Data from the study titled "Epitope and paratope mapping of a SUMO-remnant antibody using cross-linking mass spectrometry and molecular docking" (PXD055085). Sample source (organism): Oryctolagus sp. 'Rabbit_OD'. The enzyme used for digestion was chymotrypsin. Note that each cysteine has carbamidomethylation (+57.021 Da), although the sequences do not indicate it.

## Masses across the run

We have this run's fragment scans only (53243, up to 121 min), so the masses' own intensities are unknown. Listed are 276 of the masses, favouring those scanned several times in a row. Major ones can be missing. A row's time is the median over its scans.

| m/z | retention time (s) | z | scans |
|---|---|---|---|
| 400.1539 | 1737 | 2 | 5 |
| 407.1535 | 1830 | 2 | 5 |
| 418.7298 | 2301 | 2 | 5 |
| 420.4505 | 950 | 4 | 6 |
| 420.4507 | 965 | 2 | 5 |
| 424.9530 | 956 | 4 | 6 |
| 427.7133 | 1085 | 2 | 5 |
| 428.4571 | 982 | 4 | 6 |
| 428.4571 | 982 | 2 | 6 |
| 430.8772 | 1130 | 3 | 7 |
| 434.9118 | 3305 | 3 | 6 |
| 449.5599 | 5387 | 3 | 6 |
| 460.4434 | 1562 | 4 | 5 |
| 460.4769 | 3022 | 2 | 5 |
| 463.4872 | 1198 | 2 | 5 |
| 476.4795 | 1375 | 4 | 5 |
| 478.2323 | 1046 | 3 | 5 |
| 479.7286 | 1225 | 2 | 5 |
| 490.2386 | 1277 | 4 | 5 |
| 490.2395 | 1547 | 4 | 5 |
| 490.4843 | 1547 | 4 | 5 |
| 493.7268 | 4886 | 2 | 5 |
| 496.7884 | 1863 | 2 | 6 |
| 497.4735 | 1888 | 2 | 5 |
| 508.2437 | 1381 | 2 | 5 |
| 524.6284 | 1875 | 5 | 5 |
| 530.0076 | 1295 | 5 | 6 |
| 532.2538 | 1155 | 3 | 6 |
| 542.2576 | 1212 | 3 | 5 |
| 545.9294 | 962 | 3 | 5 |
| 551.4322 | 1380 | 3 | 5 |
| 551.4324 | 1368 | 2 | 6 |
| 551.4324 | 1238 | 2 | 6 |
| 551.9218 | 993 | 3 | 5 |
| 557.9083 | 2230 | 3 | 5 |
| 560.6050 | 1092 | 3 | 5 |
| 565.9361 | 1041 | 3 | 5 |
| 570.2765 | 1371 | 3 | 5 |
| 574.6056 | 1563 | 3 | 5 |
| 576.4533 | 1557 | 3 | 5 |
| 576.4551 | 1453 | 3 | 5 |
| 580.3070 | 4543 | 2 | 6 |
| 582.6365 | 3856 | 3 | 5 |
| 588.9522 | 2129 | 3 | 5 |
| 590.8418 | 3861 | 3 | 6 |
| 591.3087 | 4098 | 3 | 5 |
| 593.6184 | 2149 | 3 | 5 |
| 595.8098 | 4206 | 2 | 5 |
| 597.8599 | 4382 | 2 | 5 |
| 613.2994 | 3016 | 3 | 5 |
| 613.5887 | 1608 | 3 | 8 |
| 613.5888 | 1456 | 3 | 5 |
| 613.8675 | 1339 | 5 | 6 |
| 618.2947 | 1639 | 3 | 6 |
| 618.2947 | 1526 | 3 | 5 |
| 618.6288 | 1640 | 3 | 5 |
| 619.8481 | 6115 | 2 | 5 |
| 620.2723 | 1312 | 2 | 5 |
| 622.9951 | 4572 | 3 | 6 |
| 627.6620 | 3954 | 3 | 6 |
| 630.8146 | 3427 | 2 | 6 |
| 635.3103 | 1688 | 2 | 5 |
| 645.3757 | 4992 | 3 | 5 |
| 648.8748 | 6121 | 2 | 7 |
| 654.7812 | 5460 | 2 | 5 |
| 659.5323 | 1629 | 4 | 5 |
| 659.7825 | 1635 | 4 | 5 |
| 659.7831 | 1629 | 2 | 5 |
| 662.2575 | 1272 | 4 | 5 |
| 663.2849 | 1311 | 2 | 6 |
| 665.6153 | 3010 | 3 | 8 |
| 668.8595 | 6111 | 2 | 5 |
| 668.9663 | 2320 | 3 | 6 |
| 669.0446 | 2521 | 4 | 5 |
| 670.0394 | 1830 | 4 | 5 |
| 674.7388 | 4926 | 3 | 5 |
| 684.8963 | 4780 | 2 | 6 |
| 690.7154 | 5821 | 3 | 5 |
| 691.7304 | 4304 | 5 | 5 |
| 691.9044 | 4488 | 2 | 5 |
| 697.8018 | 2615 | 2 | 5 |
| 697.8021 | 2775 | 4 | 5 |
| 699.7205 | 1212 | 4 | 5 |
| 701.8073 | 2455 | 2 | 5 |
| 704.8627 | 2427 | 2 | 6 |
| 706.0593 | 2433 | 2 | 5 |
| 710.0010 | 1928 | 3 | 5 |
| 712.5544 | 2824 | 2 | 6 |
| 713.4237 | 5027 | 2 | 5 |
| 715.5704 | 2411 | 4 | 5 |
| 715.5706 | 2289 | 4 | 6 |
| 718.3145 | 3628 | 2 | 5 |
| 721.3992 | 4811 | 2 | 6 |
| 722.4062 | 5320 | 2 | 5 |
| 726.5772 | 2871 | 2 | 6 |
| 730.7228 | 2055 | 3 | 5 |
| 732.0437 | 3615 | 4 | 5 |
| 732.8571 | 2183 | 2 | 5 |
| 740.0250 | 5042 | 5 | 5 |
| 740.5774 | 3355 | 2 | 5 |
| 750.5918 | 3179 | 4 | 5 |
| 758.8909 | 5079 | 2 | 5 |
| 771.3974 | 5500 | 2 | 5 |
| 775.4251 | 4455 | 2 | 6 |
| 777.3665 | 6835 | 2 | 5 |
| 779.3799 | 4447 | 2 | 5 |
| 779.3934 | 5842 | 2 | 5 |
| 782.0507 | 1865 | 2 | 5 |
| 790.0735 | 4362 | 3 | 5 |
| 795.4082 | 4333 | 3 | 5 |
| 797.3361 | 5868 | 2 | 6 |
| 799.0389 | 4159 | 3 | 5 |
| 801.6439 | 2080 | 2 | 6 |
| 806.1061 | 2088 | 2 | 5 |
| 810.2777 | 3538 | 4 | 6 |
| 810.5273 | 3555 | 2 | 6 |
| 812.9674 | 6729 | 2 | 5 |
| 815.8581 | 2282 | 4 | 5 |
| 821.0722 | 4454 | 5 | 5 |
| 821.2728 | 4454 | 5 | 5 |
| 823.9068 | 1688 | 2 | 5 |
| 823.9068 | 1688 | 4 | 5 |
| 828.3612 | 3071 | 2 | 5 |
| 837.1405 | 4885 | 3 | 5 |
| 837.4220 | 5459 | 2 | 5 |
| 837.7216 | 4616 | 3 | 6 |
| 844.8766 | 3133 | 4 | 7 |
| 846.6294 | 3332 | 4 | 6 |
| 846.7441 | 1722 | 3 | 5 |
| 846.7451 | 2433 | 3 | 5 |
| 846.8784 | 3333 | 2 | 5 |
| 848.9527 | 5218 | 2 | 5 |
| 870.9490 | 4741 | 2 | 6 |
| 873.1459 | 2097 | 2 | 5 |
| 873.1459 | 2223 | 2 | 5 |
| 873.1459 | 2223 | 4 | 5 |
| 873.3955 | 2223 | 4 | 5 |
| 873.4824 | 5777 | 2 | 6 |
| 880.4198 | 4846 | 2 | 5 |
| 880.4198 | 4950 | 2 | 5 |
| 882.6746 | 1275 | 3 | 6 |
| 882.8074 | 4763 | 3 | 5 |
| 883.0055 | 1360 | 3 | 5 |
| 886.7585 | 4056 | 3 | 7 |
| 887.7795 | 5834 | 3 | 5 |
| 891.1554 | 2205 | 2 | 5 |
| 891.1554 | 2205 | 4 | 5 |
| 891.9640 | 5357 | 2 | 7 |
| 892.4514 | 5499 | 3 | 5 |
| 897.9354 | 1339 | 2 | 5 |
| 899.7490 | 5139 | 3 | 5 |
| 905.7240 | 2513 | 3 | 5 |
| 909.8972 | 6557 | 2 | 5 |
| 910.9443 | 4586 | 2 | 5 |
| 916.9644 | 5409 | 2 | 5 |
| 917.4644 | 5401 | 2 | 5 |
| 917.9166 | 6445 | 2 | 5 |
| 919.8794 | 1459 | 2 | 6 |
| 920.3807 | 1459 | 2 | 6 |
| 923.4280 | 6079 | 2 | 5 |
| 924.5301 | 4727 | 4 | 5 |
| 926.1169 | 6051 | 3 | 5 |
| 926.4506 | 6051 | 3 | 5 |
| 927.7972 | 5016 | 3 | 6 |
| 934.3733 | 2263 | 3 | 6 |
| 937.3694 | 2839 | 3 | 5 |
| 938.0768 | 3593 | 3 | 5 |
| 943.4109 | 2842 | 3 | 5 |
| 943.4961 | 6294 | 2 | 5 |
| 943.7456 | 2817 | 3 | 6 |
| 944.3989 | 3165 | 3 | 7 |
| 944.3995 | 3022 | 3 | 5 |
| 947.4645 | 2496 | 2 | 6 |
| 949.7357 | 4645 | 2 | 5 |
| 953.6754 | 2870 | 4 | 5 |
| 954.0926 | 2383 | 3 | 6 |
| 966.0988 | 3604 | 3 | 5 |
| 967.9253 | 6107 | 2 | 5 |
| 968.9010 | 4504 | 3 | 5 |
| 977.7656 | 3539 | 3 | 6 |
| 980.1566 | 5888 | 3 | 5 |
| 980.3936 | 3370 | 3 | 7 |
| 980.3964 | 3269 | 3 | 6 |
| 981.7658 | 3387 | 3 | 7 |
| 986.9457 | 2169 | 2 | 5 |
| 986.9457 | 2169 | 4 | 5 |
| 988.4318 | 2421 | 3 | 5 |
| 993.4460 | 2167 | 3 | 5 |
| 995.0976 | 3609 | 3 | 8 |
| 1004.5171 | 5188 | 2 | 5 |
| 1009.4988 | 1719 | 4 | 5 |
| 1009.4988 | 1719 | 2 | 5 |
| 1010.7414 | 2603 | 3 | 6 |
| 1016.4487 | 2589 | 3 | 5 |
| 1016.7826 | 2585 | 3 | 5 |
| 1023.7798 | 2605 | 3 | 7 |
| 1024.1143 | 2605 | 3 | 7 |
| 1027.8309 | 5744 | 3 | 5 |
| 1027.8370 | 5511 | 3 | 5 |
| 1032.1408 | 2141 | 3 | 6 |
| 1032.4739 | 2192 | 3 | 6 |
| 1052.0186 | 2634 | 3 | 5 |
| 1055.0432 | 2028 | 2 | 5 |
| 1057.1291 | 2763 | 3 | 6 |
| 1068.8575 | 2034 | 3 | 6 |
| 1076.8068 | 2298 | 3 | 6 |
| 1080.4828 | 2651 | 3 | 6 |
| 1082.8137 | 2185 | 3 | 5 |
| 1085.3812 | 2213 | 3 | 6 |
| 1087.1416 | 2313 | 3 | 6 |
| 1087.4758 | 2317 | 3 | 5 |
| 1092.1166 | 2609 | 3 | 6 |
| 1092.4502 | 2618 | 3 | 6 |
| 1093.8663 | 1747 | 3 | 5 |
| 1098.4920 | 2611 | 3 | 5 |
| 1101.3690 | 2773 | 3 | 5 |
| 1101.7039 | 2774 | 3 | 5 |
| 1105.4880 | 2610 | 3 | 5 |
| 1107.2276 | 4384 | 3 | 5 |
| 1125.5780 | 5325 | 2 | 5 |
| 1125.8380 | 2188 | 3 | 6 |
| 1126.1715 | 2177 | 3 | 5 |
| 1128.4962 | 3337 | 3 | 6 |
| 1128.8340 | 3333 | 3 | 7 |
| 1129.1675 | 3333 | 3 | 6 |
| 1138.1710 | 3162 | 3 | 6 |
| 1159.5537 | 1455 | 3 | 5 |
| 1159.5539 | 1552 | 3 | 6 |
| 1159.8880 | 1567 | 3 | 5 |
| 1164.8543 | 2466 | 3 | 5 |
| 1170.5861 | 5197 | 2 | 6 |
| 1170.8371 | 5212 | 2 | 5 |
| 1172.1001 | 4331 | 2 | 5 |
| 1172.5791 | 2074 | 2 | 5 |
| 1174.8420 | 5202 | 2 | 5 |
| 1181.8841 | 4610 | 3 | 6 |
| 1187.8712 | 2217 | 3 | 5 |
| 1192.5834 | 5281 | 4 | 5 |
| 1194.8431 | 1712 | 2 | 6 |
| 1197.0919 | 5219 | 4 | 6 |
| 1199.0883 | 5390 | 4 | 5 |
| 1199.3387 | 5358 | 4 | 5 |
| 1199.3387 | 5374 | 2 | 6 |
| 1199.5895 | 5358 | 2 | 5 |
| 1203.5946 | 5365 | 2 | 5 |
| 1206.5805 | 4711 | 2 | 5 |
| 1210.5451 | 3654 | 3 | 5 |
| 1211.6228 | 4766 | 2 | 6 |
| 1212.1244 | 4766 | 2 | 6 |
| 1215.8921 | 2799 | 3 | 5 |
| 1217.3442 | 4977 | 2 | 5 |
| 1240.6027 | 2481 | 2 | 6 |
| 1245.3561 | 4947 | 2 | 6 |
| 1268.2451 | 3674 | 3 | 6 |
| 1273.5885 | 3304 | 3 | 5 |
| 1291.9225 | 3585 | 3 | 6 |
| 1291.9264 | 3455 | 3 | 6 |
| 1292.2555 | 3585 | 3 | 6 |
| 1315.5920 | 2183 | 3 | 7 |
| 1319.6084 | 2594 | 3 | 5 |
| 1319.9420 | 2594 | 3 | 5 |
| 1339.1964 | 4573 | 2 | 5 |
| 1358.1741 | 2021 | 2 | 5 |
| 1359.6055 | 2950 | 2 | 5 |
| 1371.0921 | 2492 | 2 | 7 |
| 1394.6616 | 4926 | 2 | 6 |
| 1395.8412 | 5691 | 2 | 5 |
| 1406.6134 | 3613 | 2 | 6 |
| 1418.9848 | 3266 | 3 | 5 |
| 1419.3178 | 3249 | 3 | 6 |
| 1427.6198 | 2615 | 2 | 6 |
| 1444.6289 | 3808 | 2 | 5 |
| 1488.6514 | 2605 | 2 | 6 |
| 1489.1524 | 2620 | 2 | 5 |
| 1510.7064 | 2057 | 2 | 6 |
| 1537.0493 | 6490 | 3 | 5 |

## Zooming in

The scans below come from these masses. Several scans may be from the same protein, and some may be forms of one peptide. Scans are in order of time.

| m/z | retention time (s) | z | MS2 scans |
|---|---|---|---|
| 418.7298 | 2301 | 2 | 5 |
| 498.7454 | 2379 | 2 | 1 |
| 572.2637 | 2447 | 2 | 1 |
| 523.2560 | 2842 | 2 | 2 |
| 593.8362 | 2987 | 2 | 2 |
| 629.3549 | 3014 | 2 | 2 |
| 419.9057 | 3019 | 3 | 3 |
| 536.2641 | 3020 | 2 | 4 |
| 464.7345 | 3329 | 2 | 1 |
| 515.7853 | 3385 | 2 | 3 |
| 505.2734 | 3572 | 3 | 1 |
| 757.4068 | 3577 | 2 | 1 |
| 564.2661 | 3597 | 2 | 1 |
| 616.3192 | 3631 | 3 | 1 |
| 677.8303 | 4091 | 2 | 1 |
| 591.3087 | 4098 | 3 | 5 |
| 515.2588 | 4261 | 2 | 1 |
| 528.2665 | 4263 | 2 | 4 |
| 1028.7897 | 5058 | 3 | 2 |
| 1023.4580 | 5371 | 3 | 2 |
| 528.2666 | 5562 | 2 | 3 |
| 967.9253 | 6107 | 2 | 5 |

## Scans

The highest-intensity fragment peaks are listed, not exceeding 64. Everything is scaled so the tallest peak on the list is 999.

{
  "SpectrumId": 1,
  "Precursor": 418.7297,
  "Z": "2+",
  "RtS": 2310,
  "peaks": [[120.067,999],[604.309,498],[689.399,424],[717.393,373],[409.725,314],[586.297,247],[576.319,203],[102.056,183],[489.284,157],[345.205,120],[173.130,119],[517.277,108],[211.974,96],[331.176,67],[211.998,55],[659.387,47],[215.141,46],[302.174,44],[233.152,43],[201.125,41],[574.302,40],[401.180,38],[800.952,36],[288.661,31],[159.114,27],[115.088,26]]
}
Interpretation: SSRSVSLT (99%)
Annotated peaks:
  120.067 y1
  233.152 y2
  331.176 b3
  517.277 b5
  604.309 b6
  717.393 b7
  102.056 y1-H2O
  215.141 y2-H2O
  302.174 y3-H2O
  401.180 b4-NH3
  586.297 b6-H2O
  489.284 a5
  576.319 a6
  689.399 a7
  409.725 precursor-H2O++
  173.130 internal SL-CO
  201.125 internal SL

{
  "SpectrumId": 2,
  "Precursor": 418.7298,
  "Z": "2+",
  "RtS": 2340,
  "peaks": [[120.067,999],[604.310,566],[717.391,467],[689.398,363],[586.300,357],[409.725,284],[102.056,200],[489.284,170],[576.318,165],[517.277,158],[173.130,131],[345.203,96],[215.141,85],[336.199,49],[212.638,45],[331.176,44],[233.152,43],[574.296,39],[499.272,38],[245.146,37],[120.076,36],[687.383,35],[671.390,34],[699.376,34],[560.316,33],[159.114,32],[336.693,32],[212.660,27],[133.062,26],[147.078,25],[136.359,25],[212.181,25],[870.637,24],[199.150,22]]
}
The same precursor as scan 1. Shared peaks include that scan's b3, b5, b6, b7, y1 and y2.
Interpretation: SSRSVSLT (99%)
Annotated peaks:
  120.067 y1
  233.152 y2
  331.176 b3
  517.277 b5
  604.310 b6
  717.391 b7
  102.056 y1-H2O
  215.141 y2-H2O
  586.300 b6-H2O
  147.078 a2
  489.284 a5
  576.318 a6
  689.398 a7
  409.725 precursor-H2O++

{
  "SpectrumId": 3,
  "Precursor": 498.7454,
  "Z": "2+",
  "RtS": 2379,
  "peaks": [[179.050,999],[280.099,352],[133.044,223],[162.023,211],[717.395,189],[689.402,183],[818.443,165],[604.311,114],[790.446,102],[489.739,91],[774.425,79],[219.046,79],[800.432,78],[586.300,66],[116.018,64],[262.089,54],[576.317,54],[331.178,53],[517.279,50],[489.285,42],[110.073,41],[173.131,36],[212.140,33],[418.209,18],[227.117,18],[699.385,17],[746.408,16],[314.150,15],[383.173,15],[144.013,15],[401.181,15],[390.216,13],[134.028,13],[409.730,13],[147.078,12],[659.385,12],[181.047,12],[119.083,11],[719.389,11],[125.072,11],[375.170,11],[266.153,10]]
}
Against scan 2, the neutral mass is about 160.03 Da heavier. The peaks in common include that scan's b3, b5, b6 and b7. Shifted by that mass: scan 2's y1 to 280.099 (y2 here).
Interpretation: SSRSVSLTC (99%)
Annotated peaks:
  179.050 y1
  280.099 y2
  331.178 b3
  418.209 b4
  517.279 b5
  604.311 b6
  717.395 b7
  818.443 b8
  409.730 b8++
  262.089 y2-H2O
  375.170 y3-H2O
  314.150 b3-NH3
  401.181 b4-NH3
  586.300 b6-H2O
  699.385 b7-H2O
  800.432 b8-H2O
  147.078 a2
  390.216 a4
  489.285 a5
  576.317 a6
  689.402 a7
  790.446 a8
  489.739 precursor-H2O++
  133.044 imm C(cam)

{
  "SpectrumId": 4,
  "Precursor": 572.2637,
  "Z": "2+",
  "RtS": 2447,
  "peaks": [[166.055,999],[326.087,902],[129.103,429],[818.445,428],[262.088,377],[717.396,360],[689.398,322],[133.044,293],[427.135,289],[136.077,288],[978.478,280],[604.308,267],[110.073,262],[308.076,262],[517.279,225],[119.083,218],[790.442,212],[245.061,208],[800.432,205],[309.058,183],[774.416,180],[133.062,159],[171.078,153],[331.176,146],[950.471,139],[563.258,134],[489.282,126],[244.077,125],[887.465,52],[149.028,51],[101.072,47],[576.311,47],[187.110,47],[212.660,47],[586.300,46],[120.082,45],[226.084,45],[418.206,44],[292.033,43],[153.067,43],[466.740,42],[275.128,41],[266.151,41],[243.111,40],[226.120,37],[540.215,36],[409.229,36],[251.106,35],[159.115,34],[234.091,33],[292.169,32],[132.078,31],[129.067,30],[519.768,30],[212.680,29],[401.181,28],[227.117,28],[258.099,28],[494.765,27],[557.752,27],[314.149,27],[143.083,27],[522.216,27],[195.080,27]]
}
Relative to scan 3, the neutral mass is about 147.04 Da heavier. The peaks in common include that scan's b3, b4, b5, b6, b7 and b8. Moved by the same mass: that scan's y1 to 326.087 (y2 here), y2 to 427.135 (y3 here).
Interpretation: SSRSVSLTCM[+15.9949] (99%)
Annotated peaks:
  166.055 y1
  326.087 y2
  427.135 y3
  540.215 y4
  331.176 b3
  418.206 b4
  517.279 b5
  604.308 b6
  717.396 b7
  818.445 b8
  978.478 b9
  262.088 y2-CH4SO
  308.076 y2-H2O
  522.216 y4-H2O
  314.149 b3-NH3
  401.181 b4-NH3
  586.300 b6-H2O
  800.432 b8-H2O
  489.282 a5
  576.311 a6
  689.398 a7
  563.258 precursor-H2O++
  159.115 internal SV-CO
  187.110 internal SV
  133.044 imm C(cam)

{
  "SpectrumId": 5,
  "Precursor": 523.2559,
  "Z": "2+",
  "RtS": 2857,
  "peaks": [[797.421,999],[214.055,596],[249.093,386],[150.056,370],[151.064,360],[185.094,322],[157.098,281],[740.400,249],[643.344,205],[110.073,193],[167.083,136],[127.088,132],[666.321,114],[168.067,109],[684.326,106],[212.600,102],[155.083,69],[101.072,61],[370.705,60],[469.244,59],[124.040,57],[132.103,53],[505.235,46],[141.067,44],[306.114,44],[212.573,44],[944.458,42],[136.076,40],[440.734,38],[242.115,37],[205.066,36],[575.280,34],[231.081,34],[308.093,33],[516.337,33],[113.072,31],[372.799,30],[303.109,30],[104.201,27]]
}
Interpretation: TM[+15.9949]GPPREEL (99%)
Annotated peaks:
  132.103 y1
  643.344 y5
  740.400 y6
  370.705 y6++
  797.421 y7
  944.458 y8
  249.093 b2
  306.114 b3
  185.094 b2-CH4SO
  231.081 b2-H2O
  242.115 b3-CH4SO

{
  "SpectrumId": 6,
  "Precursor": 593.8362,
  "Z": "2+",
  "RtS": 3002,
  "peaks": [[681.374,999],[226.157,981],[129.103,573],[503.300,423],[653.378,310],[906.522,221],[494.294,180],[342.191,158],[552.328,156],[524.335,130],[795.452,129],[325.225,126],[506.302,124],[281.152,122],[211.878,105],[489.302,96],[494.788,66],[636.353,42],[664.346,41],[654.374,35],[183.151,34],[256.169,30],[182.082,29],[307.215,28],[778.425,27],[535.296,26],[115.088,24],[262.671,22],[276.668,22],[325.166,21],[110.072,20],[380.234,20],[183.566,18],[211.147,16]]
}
Interpretation: RGQPLEPKVY (99%)
Annotated peaks:
  182.082 y1
  281.152 y2
  506.302 y4
  342.191 b3
  552.328 b5
  276.668 b5++
  681.374 b6
  778.425 b7
  906.522 b8
  503.300 b9++
  325.166 b3-NH3
  664.346 b6-NH3
  494.294 b9-H2O++
  494.788 b9-NH3++
  524.335 a5
  653.378 a6
  183.151 internal PL-CO
  211.147 internal PL
  226.157 internal PK
  325.225 internal PKV

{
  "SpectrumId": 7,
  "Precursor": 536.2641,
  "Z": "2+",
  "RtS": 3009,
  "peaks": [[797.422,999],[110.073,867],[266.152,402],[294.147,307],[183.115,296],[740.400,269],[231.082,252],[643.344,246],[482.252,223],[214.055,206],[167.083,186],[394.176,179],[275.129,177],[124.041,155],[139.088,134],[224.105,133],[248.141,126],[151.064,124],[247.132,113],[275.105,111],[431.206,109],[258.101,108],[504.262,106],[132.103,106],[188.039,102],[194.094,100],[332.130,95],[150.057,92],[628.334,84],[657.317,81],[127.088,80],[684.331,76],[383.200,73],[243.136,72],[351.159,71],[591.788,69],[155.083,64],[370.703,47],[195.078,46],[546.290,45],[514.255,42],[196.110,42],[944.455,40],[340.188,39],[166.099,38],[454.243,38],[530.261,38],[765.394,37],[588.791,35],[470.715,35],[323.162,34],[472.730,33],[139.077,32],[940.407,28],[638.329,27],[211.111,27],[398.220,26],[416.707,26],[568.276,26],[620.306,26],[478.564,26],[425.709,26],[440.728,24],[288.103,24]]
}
Relative to scan 5, the neutral mass is about 26.02 Da heavier. The peaks in common include that scan's y1, y5, y6, y6++, y7 and y8. Moved by the same mass: scan 5's b2 to 275.105, b3 to 332.130.
Interpretation: [+26.0157]-TM[+15.9949]GPPREEL (85%); or another sequence or form (15%)
Annotated peaks:
  132.103 y1
  546.290 y4
  643.344 y5
  740.400 y6
  370.703 y6++
  797.422 y7
  944.455 y8
  472.730 y8++
  275.105 b2
  332.130 b3
  470.715 b8++
  243.136 y2-H2O
  211.111 b2-CH4SO
  504.262 precursor-CH4SO++

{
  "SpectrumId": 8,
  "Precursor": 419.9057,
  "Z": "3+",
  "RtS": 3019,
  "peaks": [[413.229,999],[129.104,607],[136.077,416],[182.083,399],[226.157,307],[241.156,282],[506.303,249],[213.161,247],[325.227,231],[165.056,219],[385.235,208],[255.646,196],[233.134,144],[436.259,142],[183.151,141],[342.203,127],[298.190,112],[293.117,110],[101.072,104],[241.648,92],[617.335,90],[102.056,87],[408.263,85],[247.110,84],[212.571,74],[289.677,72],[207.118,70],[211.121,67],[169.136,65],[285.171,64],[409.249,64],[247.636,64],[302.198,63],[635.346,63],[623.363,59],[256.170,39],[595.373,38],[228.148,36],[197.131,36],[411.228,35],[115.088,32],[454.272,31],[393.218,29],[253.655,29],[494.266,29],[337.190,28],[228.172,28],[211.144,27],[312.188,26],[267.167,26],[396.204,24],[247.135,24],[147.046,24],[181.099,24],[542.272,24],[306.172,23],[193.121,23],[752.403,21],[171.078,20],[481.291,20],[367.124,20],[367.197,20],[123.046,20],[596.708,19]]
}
Relative to scan 6, this peptide measures about 71.04 Da heavier. Recurring here: scan 6's y1 and y4. Moved by the same mass, divided by the ion's charge: scan 6's b3 to 413.229 (b4 here), b5 to 623.363 (b6 here), b5++ to 312.188 (b6++ here).
Interpretation: ARGQPLEPKVY (99%)
Annotated peaks:
  182.083 y1
  409.249 y3
  506.303 y4
  253.655 y4++
  635.346 y5
  228.148 b2
  285.171 b3
  413.229 b4
  207.118 b4++
  255.646 b5++
  623.363 b6
  312.188 b6++
  617.335 y5-H2O
  211.121 b2-NH3
  396.204 b4-NH3
  247.135 b5-NH3++
  385.235 a4
  595.373 a6
  226.157 internal PK
  228.172 internal KV
  325.227 internal PKV
  454.272 internal EPKV
  101.072 imm Q
  102.056 imm E
  136.077 imm Y

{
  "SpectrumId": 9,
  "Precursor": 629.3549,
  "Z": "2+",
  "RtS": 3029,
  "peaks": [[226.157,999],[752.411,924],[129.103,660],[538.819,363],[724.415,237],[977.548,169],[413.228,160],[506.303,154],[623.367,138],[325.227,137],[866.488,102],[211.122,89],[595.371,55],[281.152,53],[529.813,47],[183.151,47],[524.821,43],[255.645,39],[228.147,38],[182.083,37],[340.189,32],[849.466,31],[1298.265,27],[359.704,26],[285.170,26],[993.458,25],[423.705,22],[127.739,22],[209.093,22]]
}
The same neutral mass as scan 8, in a different charge state and at about the same time. Recurring here: scan 8's b2, b3, b4, b5++, b6, y1 and y4.
Interpretation: ARGQPLEPKVY (99%)
Annotated peaks:
  182.083 y1
  281.152 y2
  506.303 y4
  228.147 b2
  285.170 b3
  413.228 b4
  255.645 b5++
  623.367 b6
  752.411 b7
  849.466 b8
  538.819 b10++
  211.122 b2-NH3
  529.813 b10-H2O++
  595.371 a6
  724.415 a7
  226.157 internal PK
  325.227 internal PKV
  340.189 internal PLE

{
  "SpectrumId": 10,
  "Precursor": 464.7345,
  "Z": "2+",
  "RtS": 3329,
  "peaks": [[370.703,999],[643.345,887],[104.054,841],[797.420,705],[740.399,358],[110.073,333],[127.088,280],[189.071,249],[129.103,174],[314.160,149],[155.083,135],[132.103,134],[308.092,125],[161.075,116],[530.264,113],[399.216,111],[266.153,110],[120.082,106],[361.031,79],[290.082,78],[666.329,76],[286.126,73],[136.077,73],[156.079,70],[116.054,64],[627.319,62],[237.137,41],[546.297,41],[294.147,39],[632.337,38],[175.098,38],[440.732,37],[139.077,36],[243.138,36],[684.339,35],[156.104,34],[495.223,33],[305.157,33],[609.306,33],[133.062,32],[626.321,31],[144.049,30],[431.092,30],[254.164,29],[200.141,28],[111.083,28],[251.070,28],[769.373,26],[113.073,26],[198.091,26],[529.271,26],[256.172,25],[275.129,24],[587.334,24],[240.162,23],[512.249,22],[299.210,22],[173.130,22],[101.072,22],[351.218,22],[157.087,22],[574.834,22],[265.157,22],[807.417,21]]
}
Against scan 5, the neutral mass is about 117.04 Da lighter. Shared peaks include that scan's y1, y5, y6, y6++ and y7. Shifted by that mass: scan 5's b3 to 189.071 (b2 here).
Interpretation: MGPPREEL (99%)
Annotated peaks:
  132.103 y1
  546.297 y4
  643.345 y5
  740.399 y6
  370.703 y6++
  797.420 y7
  399.216 y7++
  189.071 b2
  286.126 b3
  243.138 y2-H2O
  529.271 y4-NH3
  626.321 y5-NH3
  161.075 a2
  127.088 internal GP-CO
  155.083 internal GP
  254.164 internal PR
  351.218 internal PPR
  512.249 internal PREE
  609.306 internal PPREE
  104.054 imm M

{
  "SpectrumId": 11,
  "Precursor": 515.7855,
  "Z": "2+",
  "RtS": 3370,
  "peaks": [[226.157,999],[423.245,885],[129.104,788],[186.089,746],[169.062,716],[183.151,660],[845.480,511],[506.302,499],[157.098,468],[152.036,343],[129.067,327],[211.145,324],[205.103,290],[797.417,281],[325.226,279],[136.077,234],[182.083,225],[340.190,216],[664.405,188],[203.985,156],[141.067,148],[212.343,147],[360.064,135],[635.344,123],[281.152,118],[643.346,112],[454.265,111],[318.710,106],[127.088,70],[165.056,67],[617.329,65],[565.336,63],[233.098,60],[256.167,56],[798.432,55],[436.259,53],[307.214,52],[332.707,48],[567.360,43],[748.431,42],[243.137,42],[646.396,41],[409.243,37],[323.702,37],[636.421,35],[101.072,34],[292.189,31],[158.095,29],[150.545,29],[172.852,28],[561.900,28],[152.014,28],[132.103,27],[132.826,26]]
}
Compared with scan 6, the neutral mass is about 156.10 Da lighter. The peaks in common include scan 6's y1, y2 and y4. Shifted by that mass: that scan's b3 to 186.089 (b2 here).
Interpretation: GQPLEPKVY (99%)
Annotated peaks:
  182.083 y1
  281.152 y2
  409.243 y3
  506.302 y4
  635.344 y5
  748.431 y6
  845.480 y7
  423.245 y7++
  186.089 b2
  617.329 y5-H2O
  169.062 b2-NH3
  158.095 a2
  325.226 internal PKV
  340.190 internal PLE
  565.336 internal PLEPK
  664.405 internal PLEPKV
  101.072 imm Q
  136.077 imm Y

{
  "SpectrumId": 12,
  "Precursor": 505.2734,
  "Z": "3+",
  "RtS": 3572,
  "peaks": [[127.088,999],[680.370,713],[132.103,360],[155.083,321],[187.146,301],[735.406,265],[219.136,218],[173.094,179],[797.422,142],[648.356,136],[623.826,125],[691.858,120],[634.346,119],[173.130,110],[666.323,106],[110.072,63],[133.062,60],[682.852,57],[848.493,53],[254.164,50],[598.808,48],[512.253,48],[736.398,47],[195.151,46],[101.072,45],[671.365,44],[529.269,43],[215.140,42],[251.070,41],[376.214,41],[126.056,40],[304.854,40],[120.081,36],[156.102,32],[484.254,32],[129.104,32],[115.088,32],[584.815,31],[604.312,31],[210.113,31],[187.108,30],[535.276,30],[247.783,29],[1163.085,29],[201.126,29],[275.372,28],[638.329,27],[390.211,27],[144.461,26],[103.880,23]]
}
Interpretation: GPPREELSSRSVSL (99%)
Annotated peaks:
  132.103 y1
  219.136 y2
  735.406 y7
  848.493 y8
  680.370 y12++
  155.083 b2
  666.323 b6
  390.211 b7++
  598.808 b11++
  691.858 b13++
  201.126 y2-H2O
  671.365 y12-H2O++
  682.852 b13-H2O++
  127.088 a2
  638.329 a6
  187.108 internal SV
  254.164 internal PR
  512.253 internal PREE

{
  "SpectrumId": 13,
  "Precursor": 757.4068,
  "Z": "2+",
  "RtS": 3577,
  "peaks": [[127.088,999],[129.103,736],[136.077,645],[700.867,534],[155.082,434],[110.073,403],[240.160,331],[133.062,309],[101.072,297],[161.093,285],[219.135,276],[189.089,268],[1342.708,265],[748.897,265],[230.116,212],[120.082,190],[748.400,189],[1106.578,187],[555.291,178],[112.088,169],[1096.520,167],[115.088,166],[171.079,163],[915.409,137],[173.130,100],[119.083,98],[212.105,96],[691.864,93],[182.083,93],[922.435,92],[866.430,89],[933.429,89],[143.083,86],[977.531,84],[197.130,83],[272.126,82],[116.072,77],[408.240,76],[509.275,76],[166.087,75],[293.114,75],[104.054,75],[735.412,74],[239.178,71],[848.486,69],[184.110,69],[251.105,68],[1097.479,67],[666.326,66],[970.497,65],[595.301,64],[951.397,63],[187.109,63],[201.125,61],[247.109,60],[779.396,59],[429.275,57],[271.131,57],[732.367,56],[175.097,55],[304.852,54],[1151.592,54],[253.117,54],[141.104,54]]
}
The same neutral mass as scan 12, in a different charge state and at about the same time. Shared peaks include that scan's b2, b6, b13++, y2, y7 and y8.
Interpretation: GPPREELSSRSVSL (99%)
Annotated peaks:
  219.135 y2
  735.412 y7
  848.486 y8
  977.531 y9
  1106.578 y10
  155.082 b2
  408.240 b4
  666.326 b6
  779.396 b7
  866.430 b8
  555.291 b10++
  691.864 b13++
  201.125 y2-H2O
  1342.708 y12-NH3
  127.088 a2
  748.400 precursor-H2O++
  748.897 precursor-NH3++
  112.088 imm R-NH3

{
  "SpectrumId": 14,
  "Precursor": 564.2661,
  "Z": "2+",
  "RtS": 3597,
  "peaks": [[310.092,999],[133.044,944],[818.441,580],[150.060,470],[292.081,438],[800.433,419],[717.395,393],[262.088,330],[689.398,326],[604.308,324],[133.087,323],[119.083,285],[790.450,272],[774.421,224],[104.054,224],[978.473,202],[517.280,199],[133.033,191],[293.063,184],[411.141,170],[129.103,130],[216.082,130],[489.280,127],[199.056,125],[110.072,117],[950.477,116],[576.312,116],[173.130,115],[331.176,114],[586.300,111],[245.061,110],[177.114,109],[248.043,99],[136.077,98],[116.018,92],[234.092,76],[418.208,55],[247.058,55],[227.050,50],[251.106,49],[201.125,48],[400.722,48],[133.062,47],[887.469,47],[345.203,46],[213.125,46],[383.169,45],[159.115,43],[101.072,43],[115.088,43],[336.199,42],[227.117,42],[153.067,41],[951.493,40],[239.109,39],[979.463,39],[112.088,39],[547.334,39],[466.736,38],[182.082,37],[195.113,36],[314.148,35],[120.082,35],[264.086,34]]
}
Against scan 4, the neutral mass is about 16.00 Da lighter. Recurring here: scan 4's b3, b4, b5, b6, b7, b8 and b9. Shifted by that mass: that scan's y1 to 150.060, y2 to 310.092, y3 to 411.141.
Interpretation: SSRSVSLTCM (99%)
Annotated peaks:
  150.060 y1
  310.092 y2
  411.141 y3
  331.176 b3
  418.208 b4
  517.280 b5
  604.308 b6
  717.395 b7
  818.441 b8
  978.473 b9
  292.081 y2-H2O
  314.148 b3-NH3
  586.300 b6-H2O
  800.433 b8-H2O
  400.722 b8-H2O++
  489.280 a5
  576.312 a6
  689.398 a7
  790.450 a8
  950.477 a9
  173.130 internal SL-CO
  201.125 internal SL
  234.092 internal TC-CO
  262.088 internal TC
  104.054 imm M
  112.088 imm R-NH3
  133.044 imm C(cam)

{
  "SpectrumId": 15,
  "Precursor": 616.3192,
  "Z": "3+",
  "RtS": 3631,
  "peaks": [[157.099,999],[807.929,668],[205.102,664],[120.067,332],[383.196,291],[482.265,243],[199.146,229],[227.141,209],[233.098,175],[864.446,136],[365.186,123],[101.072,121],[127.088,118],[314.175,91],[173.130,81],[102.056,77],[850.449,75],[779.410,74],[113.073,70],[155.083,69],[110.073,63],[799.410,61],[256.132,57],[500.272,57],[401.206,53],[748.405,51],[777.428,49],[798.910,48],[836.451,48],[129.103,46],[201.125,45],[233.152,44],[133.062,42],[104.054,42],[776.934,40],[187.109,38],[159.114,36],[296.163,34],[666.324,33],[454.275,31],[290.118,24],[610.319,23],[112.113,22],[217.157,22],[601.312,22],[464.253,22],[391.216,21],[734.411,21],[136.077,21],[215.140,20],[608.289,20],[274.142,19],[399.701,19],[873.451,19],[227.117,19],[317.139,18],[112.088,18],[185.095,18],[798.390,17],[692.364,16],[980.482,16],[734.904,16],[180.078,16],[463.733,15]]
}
Interpretation: TMGPPREELSSRSVSLT (90%)
Annotated peaks:
  120.067 y1
  233.152 y2
  836.451 y8
  807.929 y15++
  873.451 y16++
  233.098 b2
  290.118 b3
  864.446 b16++
  102.056 y1-H2O
  215.140 y2-H2O
  799.410 y15-NH3++
  205.102 a2
  610.319 precursor-H2O+++
  256.132 internal SVS-H2O
  274.142 internal SVS
  104.054 imm M
  112.088 imm R-NH3

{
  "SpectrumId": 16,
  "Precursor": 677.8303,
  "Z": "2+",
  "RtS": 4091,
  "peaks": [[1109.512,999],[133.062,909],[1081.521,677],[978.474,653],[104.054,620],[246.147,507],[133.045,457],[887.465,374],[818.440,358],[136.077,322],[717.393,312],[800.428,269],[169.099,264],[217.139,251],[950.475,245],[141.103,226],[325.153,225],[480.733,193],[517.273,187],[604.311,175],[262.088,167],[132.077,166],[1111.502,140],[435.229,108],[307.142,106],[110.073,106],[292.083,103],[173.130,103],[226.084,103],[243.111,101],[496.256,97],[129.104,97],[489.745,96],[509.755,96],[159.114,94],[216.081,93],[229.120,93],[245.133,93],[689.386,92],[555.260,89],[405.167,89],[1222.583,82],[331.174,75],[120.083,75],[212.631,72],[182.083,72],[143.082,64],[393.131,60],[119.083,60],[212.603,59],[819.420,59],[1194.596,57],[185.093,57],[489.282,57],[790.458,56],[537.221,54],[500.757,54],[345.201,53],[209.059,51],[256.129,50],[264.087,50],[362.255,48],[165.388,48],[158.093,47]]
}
Relative to scan 14, the neutral mass is about 227.13 Da heavier. Recurring here: scan 14's b3, b5, b6, b7, b8 and b9. Moved by the same mass: scan 14's y2 to 537.221 (y4 here).
Interpretation: SSRSVSLTCMIN (99%)
Annotated peaks:
  133.062 y1
  246.147 y2
  537.221 y4
  331.174 b3
  517.273 b5
  604.311 b6
  717.393 b7
  818.440 b8
  978.474 b9
  489.745 b9++
  1109.512 b10
  555.260 b10++
  1222.583 b11
  229.120 y2-NH3
  800.428 b8-H2O
  480.733 b9-H2O++
  489.282 a5
  950.475 a9
  1081.521 a10
  1194.596 a11
  217.139 internal MI-CO
  245.133 internal MI
  262.088 internal TC
  393.131 internal TCM
  405.167 internal CMI
  104.054 imm M
  133.045 imm C(cam)

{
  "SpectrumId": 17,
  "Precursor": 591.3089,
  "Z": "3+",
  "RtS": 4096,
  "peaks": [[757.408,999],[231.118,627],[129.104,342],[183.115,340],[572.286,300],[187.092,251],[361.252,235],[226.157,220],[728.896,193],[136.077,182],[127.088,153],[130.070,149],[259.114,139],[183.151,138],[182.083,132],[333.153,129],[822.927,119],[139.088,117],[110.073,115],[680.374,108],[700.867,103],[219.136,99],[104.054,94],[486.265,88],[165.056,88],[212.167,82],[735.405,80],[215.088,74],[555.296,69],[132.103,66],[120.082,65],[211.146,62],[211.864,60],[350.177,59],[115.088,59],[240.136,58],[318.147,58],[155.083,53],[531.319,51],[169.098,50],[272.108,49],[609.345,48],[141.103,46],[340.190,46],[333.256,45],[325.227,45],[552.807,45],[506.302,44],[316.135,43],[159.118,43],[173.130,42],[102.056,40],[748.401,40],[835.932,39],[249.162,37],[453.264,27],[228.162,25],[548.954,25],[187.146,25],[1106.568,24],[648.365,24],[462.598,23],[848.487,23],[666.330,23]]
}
Compared with scan 13, the neutral mass is about 258.11 Da heavier. The peaks in common include that scan's y2, y7, y8 and y10.
Interpretation: [+26.0157]-TMGPPREELSSRSVSL (85%); or another sequence or form (15%)
Annotated peaks:
  132.103 y1
  219.136 y2
  648.365 y6
  735.405 y7
  848.487 y8
  1106.568 y10
  680.374 y12++
  728.896 y13++
  486.265 y13+++
  757.408 y14++
  822.927 y15++
  548.954 y15+++
  259.114 b2
  316.135 b3
  748.401 y14-H2O++
  231.118 a2
  102.056 imm E
  104.054 imm M

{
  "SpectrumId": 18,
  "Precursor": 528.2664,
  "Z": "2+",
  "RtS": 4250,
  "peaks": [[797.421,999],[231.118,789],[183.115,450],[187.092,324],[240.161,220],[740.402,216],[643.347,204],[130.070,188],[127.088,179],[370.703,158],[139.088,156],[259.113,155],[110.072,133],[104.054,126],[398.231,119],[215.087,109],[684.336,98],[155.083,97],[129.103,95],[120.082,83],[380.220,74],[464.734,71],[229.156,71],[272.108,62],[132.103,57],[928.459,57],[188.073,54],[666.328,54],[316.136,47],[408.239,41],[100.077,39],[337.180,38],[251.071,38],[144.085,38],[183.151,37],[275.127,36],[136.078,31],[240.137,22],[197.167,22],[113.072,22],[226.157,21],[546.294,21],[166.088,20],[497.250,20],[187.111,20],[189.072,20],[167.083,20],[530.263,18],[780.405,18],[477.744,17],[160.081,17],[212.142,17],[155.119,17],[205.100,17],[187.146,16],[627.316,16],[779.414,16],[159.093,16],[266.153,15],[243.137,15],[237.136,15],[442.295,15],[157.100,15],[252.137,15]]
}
Compared with scan 7, this peptide measures about 16.00 Da lighter. Recurring here: that scan's y1, y4, y5, y6, y6++ and y7. Shifted by that mass, divided by the ion's charge: that scan's b2 to 259.113, b3 to 316.136, y8 to 928.459, y8++ to 464.734.
Interpretation: [+26.0157]-TMGPPREEL (75%); or another sequence or form (25%)
Annotated peaks:
  132.103 y1
  546.294 y4
  643.347 y5
  740.402 y6
  370.703 y6++
  797.421 y7
  928.459 y8
  464.734 y8++
  259.113 b2
  316.136 b3
  243.137 y2-H2O
  779.414 y7-H2O
  780.405 y7-NH3
  100.077 a1
  231.118 a2
  127.088 internal GP-CO
  155.083 internal GP
  189.072 internal MG
  252.137 internal GPP
  408.239 internal GPPR
  104.054 imm M

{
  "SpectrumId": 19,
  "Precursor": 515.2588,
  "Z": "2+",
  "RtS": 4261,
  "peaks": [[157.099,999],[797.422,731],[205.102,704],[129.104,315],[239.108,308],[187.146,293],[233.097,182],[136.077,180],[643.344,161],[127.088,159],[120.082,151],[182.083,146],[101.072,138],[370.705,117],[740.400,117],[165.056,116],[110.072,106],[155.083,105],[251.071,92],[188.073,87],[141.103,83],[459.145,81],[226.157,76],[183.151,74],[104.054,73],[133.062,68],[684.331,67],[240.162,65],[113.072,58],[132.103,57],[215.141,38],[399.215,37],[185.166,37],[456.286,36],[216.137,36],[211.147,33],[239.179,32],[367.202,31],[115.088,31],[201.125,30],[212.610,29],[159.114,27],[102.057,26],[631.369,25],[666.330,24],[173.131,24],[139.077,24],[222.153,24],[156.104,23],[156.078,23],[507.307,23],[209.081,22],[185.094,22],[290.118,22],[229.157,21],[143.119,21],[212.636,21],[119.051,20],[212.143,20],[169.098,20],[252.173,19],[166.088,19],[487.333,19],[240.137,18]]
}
Against scan 5, this peptide measures about 15.99 Da lighter. The peaks in common include scan 5's y1, y5, y6, y6++ and y7. Moved by the same mass: scan 5's b2 to 233.097, b3 to 290.118.
Interpretation: TMGPPREEL (98%)
Annotated peaks:
  132.103 y1
  643.344 y5
  740.400 y6
  370.705 y6++
  797.422 y7
  399.215 y7++
  233.097 b2
  290.118 b3
  205.102 a2
  102.057 imm E
  104.054 imm M

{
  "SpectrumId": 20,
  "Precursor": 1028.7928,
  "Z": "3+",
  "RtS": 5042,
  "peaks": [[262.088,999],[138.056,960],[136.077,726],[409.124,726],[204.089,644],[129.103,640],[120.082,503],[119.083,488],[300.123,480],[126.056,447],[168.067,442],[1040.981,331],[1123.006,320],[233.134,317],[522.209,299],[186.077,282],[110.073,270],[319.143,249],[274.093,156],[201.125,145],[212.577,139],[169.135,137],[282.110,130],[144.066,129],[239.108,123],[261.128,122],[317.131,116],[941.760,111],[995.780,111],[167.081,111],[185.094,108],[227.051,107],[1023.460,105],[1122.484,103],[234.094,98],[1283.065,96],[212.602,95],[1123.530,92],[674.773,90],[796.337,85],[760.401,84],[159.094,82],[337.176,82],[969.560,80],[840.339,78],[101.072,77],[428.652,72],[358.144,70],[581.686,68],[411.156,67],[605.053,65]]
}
Interpretation: TCM[+15.9949]INGFYPSDISVEWEKNGKAEDNY isolated at M+1 (90%)
Annotated peaks:
  411.156 y3
  1040.981 y18++
  262.088 b2
  409.124 b3
  522.209 b4
  840.339 b7
  234.094 a2
  282.110 internal PSD-H2O
  300.123 internal PSD
  319.143 internal NGF
  120.082 imm F
  136.077 imm Y
  159.094 imm W

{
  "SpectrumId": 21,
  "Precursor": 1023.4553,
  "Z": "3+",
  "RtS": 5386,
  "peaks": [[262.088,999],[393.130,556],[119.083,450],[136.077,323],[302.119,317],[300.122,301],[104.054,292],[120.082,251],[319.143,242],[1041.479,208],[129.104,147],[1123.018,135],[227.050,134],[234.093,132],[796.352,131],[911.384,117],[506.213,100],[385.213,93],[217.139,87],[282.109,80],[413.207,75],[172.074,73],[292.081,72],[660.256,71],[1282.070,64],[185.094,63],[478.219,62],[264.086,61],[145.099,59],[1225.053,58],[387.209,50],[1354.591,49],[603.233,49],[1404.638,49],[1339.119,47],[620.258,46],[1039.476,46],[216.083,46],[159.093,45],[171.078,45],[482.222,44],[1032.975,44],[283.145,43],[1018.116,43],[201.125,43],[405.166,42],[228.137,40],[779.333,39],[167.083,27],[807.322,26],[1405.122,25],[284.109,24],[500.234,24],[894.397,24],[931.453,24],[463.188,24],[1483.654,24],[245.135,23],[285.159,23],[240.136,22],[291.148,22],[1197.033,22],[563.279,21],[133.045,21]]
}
Interpretation: TCMINGFYPSDISVEWEKN[+0.9840]GKAEDNY (85%); or another sequence or form (15%)
Annotated peaks:
  796.352 y7
  911.384 y8
  1039.476 y9
  1354.591 y11
  1483.654 y12
  1041.479 y18++
  1123.018 y19++
  1225.053 y21++
  1282.070 y22++
  262.088 b2
  393.130 b3
  506.213 b4
  620.258 b5
  779.333 y7-NH3
  1032.975 y18-NH3++
  603.233 b5-NH3
  660.256 b6-NH3
  807.322 b7-NH3
  234.093 a2
  478.219 a4
  167.083 internal PS-H2O
  172.074 internal NG
  185.094 internal PS
  201.125 internal IS
  217.139 internal MI-CO
  228.137 internal IN
  245.135 internal MI
  264.086 internal CM-CO
  282.109 internal PSD-H2O
  285.159 internal ING
  292.081 internal CM
  300.122 internal PSD
  319.143 internal NGF
  405.166 internal CMI
  413.207 internal PSDI
  463.188 internal YPSD
  104.054 imm M
  120.082 imm F
  133.045 imm C(cam)
  136.077 imm Y
  159.093 imm W

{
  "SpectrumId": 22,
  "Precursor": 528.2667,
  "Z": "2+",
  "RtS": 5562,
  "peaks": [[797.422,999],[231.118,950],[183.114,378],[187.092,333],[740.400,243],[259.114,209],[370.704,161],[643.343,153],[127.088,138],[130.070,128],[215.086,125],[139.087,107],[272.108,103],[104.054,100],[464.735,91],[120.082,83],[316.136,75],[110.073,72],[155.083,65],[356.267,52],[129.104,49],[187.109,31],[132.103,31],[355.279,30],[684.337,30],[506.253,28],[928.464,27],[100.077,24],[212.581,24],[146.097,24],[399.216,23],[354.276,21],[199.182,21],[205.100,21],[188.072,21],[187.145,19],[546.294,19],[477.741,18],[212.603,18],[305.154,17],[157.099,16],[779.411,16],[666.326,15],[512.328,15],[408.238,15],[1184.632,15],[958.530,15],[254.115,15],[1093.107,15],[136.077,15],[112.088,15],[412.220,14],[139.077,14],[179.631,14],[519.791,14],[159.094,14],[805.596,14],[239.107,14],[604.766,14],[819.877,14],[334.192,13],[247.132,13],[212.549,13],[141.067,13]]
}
Against scan 7, this peptide measures about 15.99 Da lighter. The peaks in common include scan 7's y1, y4, y5, y6, y6++ and y7. Shifted by that mass, divided by the ion's charge: that scan's b2 to 259.114, b3 to 316.136, y8 to 928.464, y8++ to 464.735.
Interpretation: [+26.0157]-TMGPPREEL (80%); or another sequence or form (20%)
Annotated peaks:
  132.103 y1
  546.294 y4
  643.343 y5
  740.400 y6
  370.704 y6++
  797.422 y7
  399.216 y7++
  928.464 y8
  464.735 y8++
  259.114 b2
  316.136 b3
  779.411 y7-H2O
  100.077 a1
  231.118 a2
  127.088 internal GP-CO
  155.083 internal GP
  408.238 internal GPPR
  104.054 imm M
  112.088 imm R-NH3

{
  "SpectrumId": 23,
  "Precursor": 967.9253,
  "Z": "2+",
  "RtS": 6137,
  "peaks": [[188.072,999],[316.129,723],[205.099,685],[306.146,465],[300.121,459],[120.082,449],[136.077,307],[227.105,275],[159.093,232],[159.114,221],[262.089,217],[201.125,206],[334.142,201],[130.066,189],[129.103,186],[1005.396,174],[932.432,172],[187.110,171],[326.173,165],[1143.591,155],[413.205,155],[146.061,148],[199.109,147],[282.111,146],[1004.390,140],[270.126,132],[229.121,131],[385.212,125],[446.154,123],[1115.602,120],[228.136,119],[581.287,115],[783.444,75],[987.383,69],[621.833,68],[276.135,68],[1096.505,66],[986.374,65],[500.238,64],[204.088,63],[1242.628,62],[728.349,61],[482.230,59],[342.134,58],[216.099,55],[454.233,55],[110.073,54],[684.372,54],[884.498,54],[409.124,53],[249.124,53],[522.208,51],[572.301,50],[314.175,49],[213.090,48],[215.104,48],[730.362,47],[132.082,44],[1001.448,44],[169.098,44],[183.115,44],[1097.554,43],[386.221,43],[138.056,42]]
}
Interpretation: TCM[+15.9949]INGFYPSDISVEW (90%)
Annotated peaks:
  205.099 y1
  334.142 y2
  932.432 y8
  262.089 b2
  409.124 b3
  522.208 b4
  316.129 y2-H2O
  986.374 b8-NH3
  282.111 internal PSD-H2O
  300.121 internal PSD
  413.205 internal PSDI
  500.238 internal PSDIS
  120.082 imm F
  136.077 imm Y
  159.093 imm W
  987.383 b8-NH3 13C

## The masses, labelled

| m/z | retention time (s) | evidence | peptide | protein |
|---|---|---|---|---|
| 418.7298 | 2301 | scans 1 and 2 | SSRSVSLT | Ig gamma chain C region (P01870) |
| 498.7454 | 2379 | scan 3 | SSRSVSLTC | Ig gamma chain C region (P01870) |
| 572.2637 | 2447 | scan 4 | SSRSVSLTCM[+15.9949] | Ig gamma chain C region (P01870) |
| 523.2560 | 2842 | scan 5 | TM[+15.9949]GPPREEL | Ig gamma chain C region (P01870) |
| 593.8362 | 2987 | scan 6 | RGQPLEPKVY | Ig gamma chain C region (P01870) |
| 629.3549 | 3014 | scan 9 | ARGQPLEPKVY | Ig gamma chain C region (P01870) |
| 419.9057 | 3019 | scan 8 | ARGQPLEPKVY | Ig gamma chain C region (P01870) |
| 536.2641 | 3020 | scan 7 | [+26.0157]-TM[+15.9949]GPPREEL | Ig gamma chain C region (P01870) |
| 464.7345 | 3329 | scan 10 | MGPPREEL | Ig gamma chain C region (P01870) |
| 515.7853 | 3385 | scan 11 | GQPLEPKVY | Ig gamma chain C region (P01870) |
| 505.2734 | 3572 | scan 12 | GPPREELSSRSVSL | Ig gamma chain C region (P01870) |
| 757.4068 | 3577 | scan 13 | GPPREELSSRSVSL | Ig gamma chain C region (P01870) |
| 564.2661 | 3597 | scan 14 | SSRSVSLTCM | Ig gamma chain C region (P01870) |
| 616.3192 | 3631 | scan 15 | TMGPPREELSSRSVSLT | Ig gamma chain C region (P01870) |
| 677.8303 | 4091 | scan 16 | SSRSVSLTCMIN | Ig gamma chain C region (P01870) |
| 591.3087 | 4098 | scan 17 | [+26.0157]-TMGPPREELSSRSVSL | Ig gamma chain C region (P01870) |
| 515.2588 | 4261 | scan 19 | TMGPPREEL | Ig gamma chain C region (P01870) |
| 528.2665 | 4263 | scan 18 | [+26.0157]-TMGPPREEL (uncertain) | Ig gamma chain C region (P01870), if the peptide is right |
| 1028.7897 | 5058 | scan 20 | TCM[+15.9949]INGFYPSDISVEWEKNGKAEDNY isolated at M+1 | Ig gamma chain C region (P01870) |
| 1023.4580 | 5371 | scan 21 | TCMINGFYPSDISVEWEKN[+0.9840]GKAEDNY | Ig gamma chain C region (P01870) |
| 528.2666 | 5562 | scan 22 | [+26.0157]-TMGPPREEL (uncertain) | Ig gamma chain C region (P01870), if the peptide is right |
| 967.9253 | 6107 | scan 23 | TCM[+15.9949]INGFYPSDISVEW | Ig gamma chain C region (P01870) |

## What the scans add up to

- Scans 1, 2, 3, 4, 5, 6, 7, 8, 9, 10, 11, 12, 13, 14, 15, 16, 17, 19, 20, 21 and 23: 14 peptides of Ig gamma chain C region (P01870, Oryctolagus cuniculus). These scans cover residues 215-267 of its 323 residues. Scans 18 and 22 may belong here too.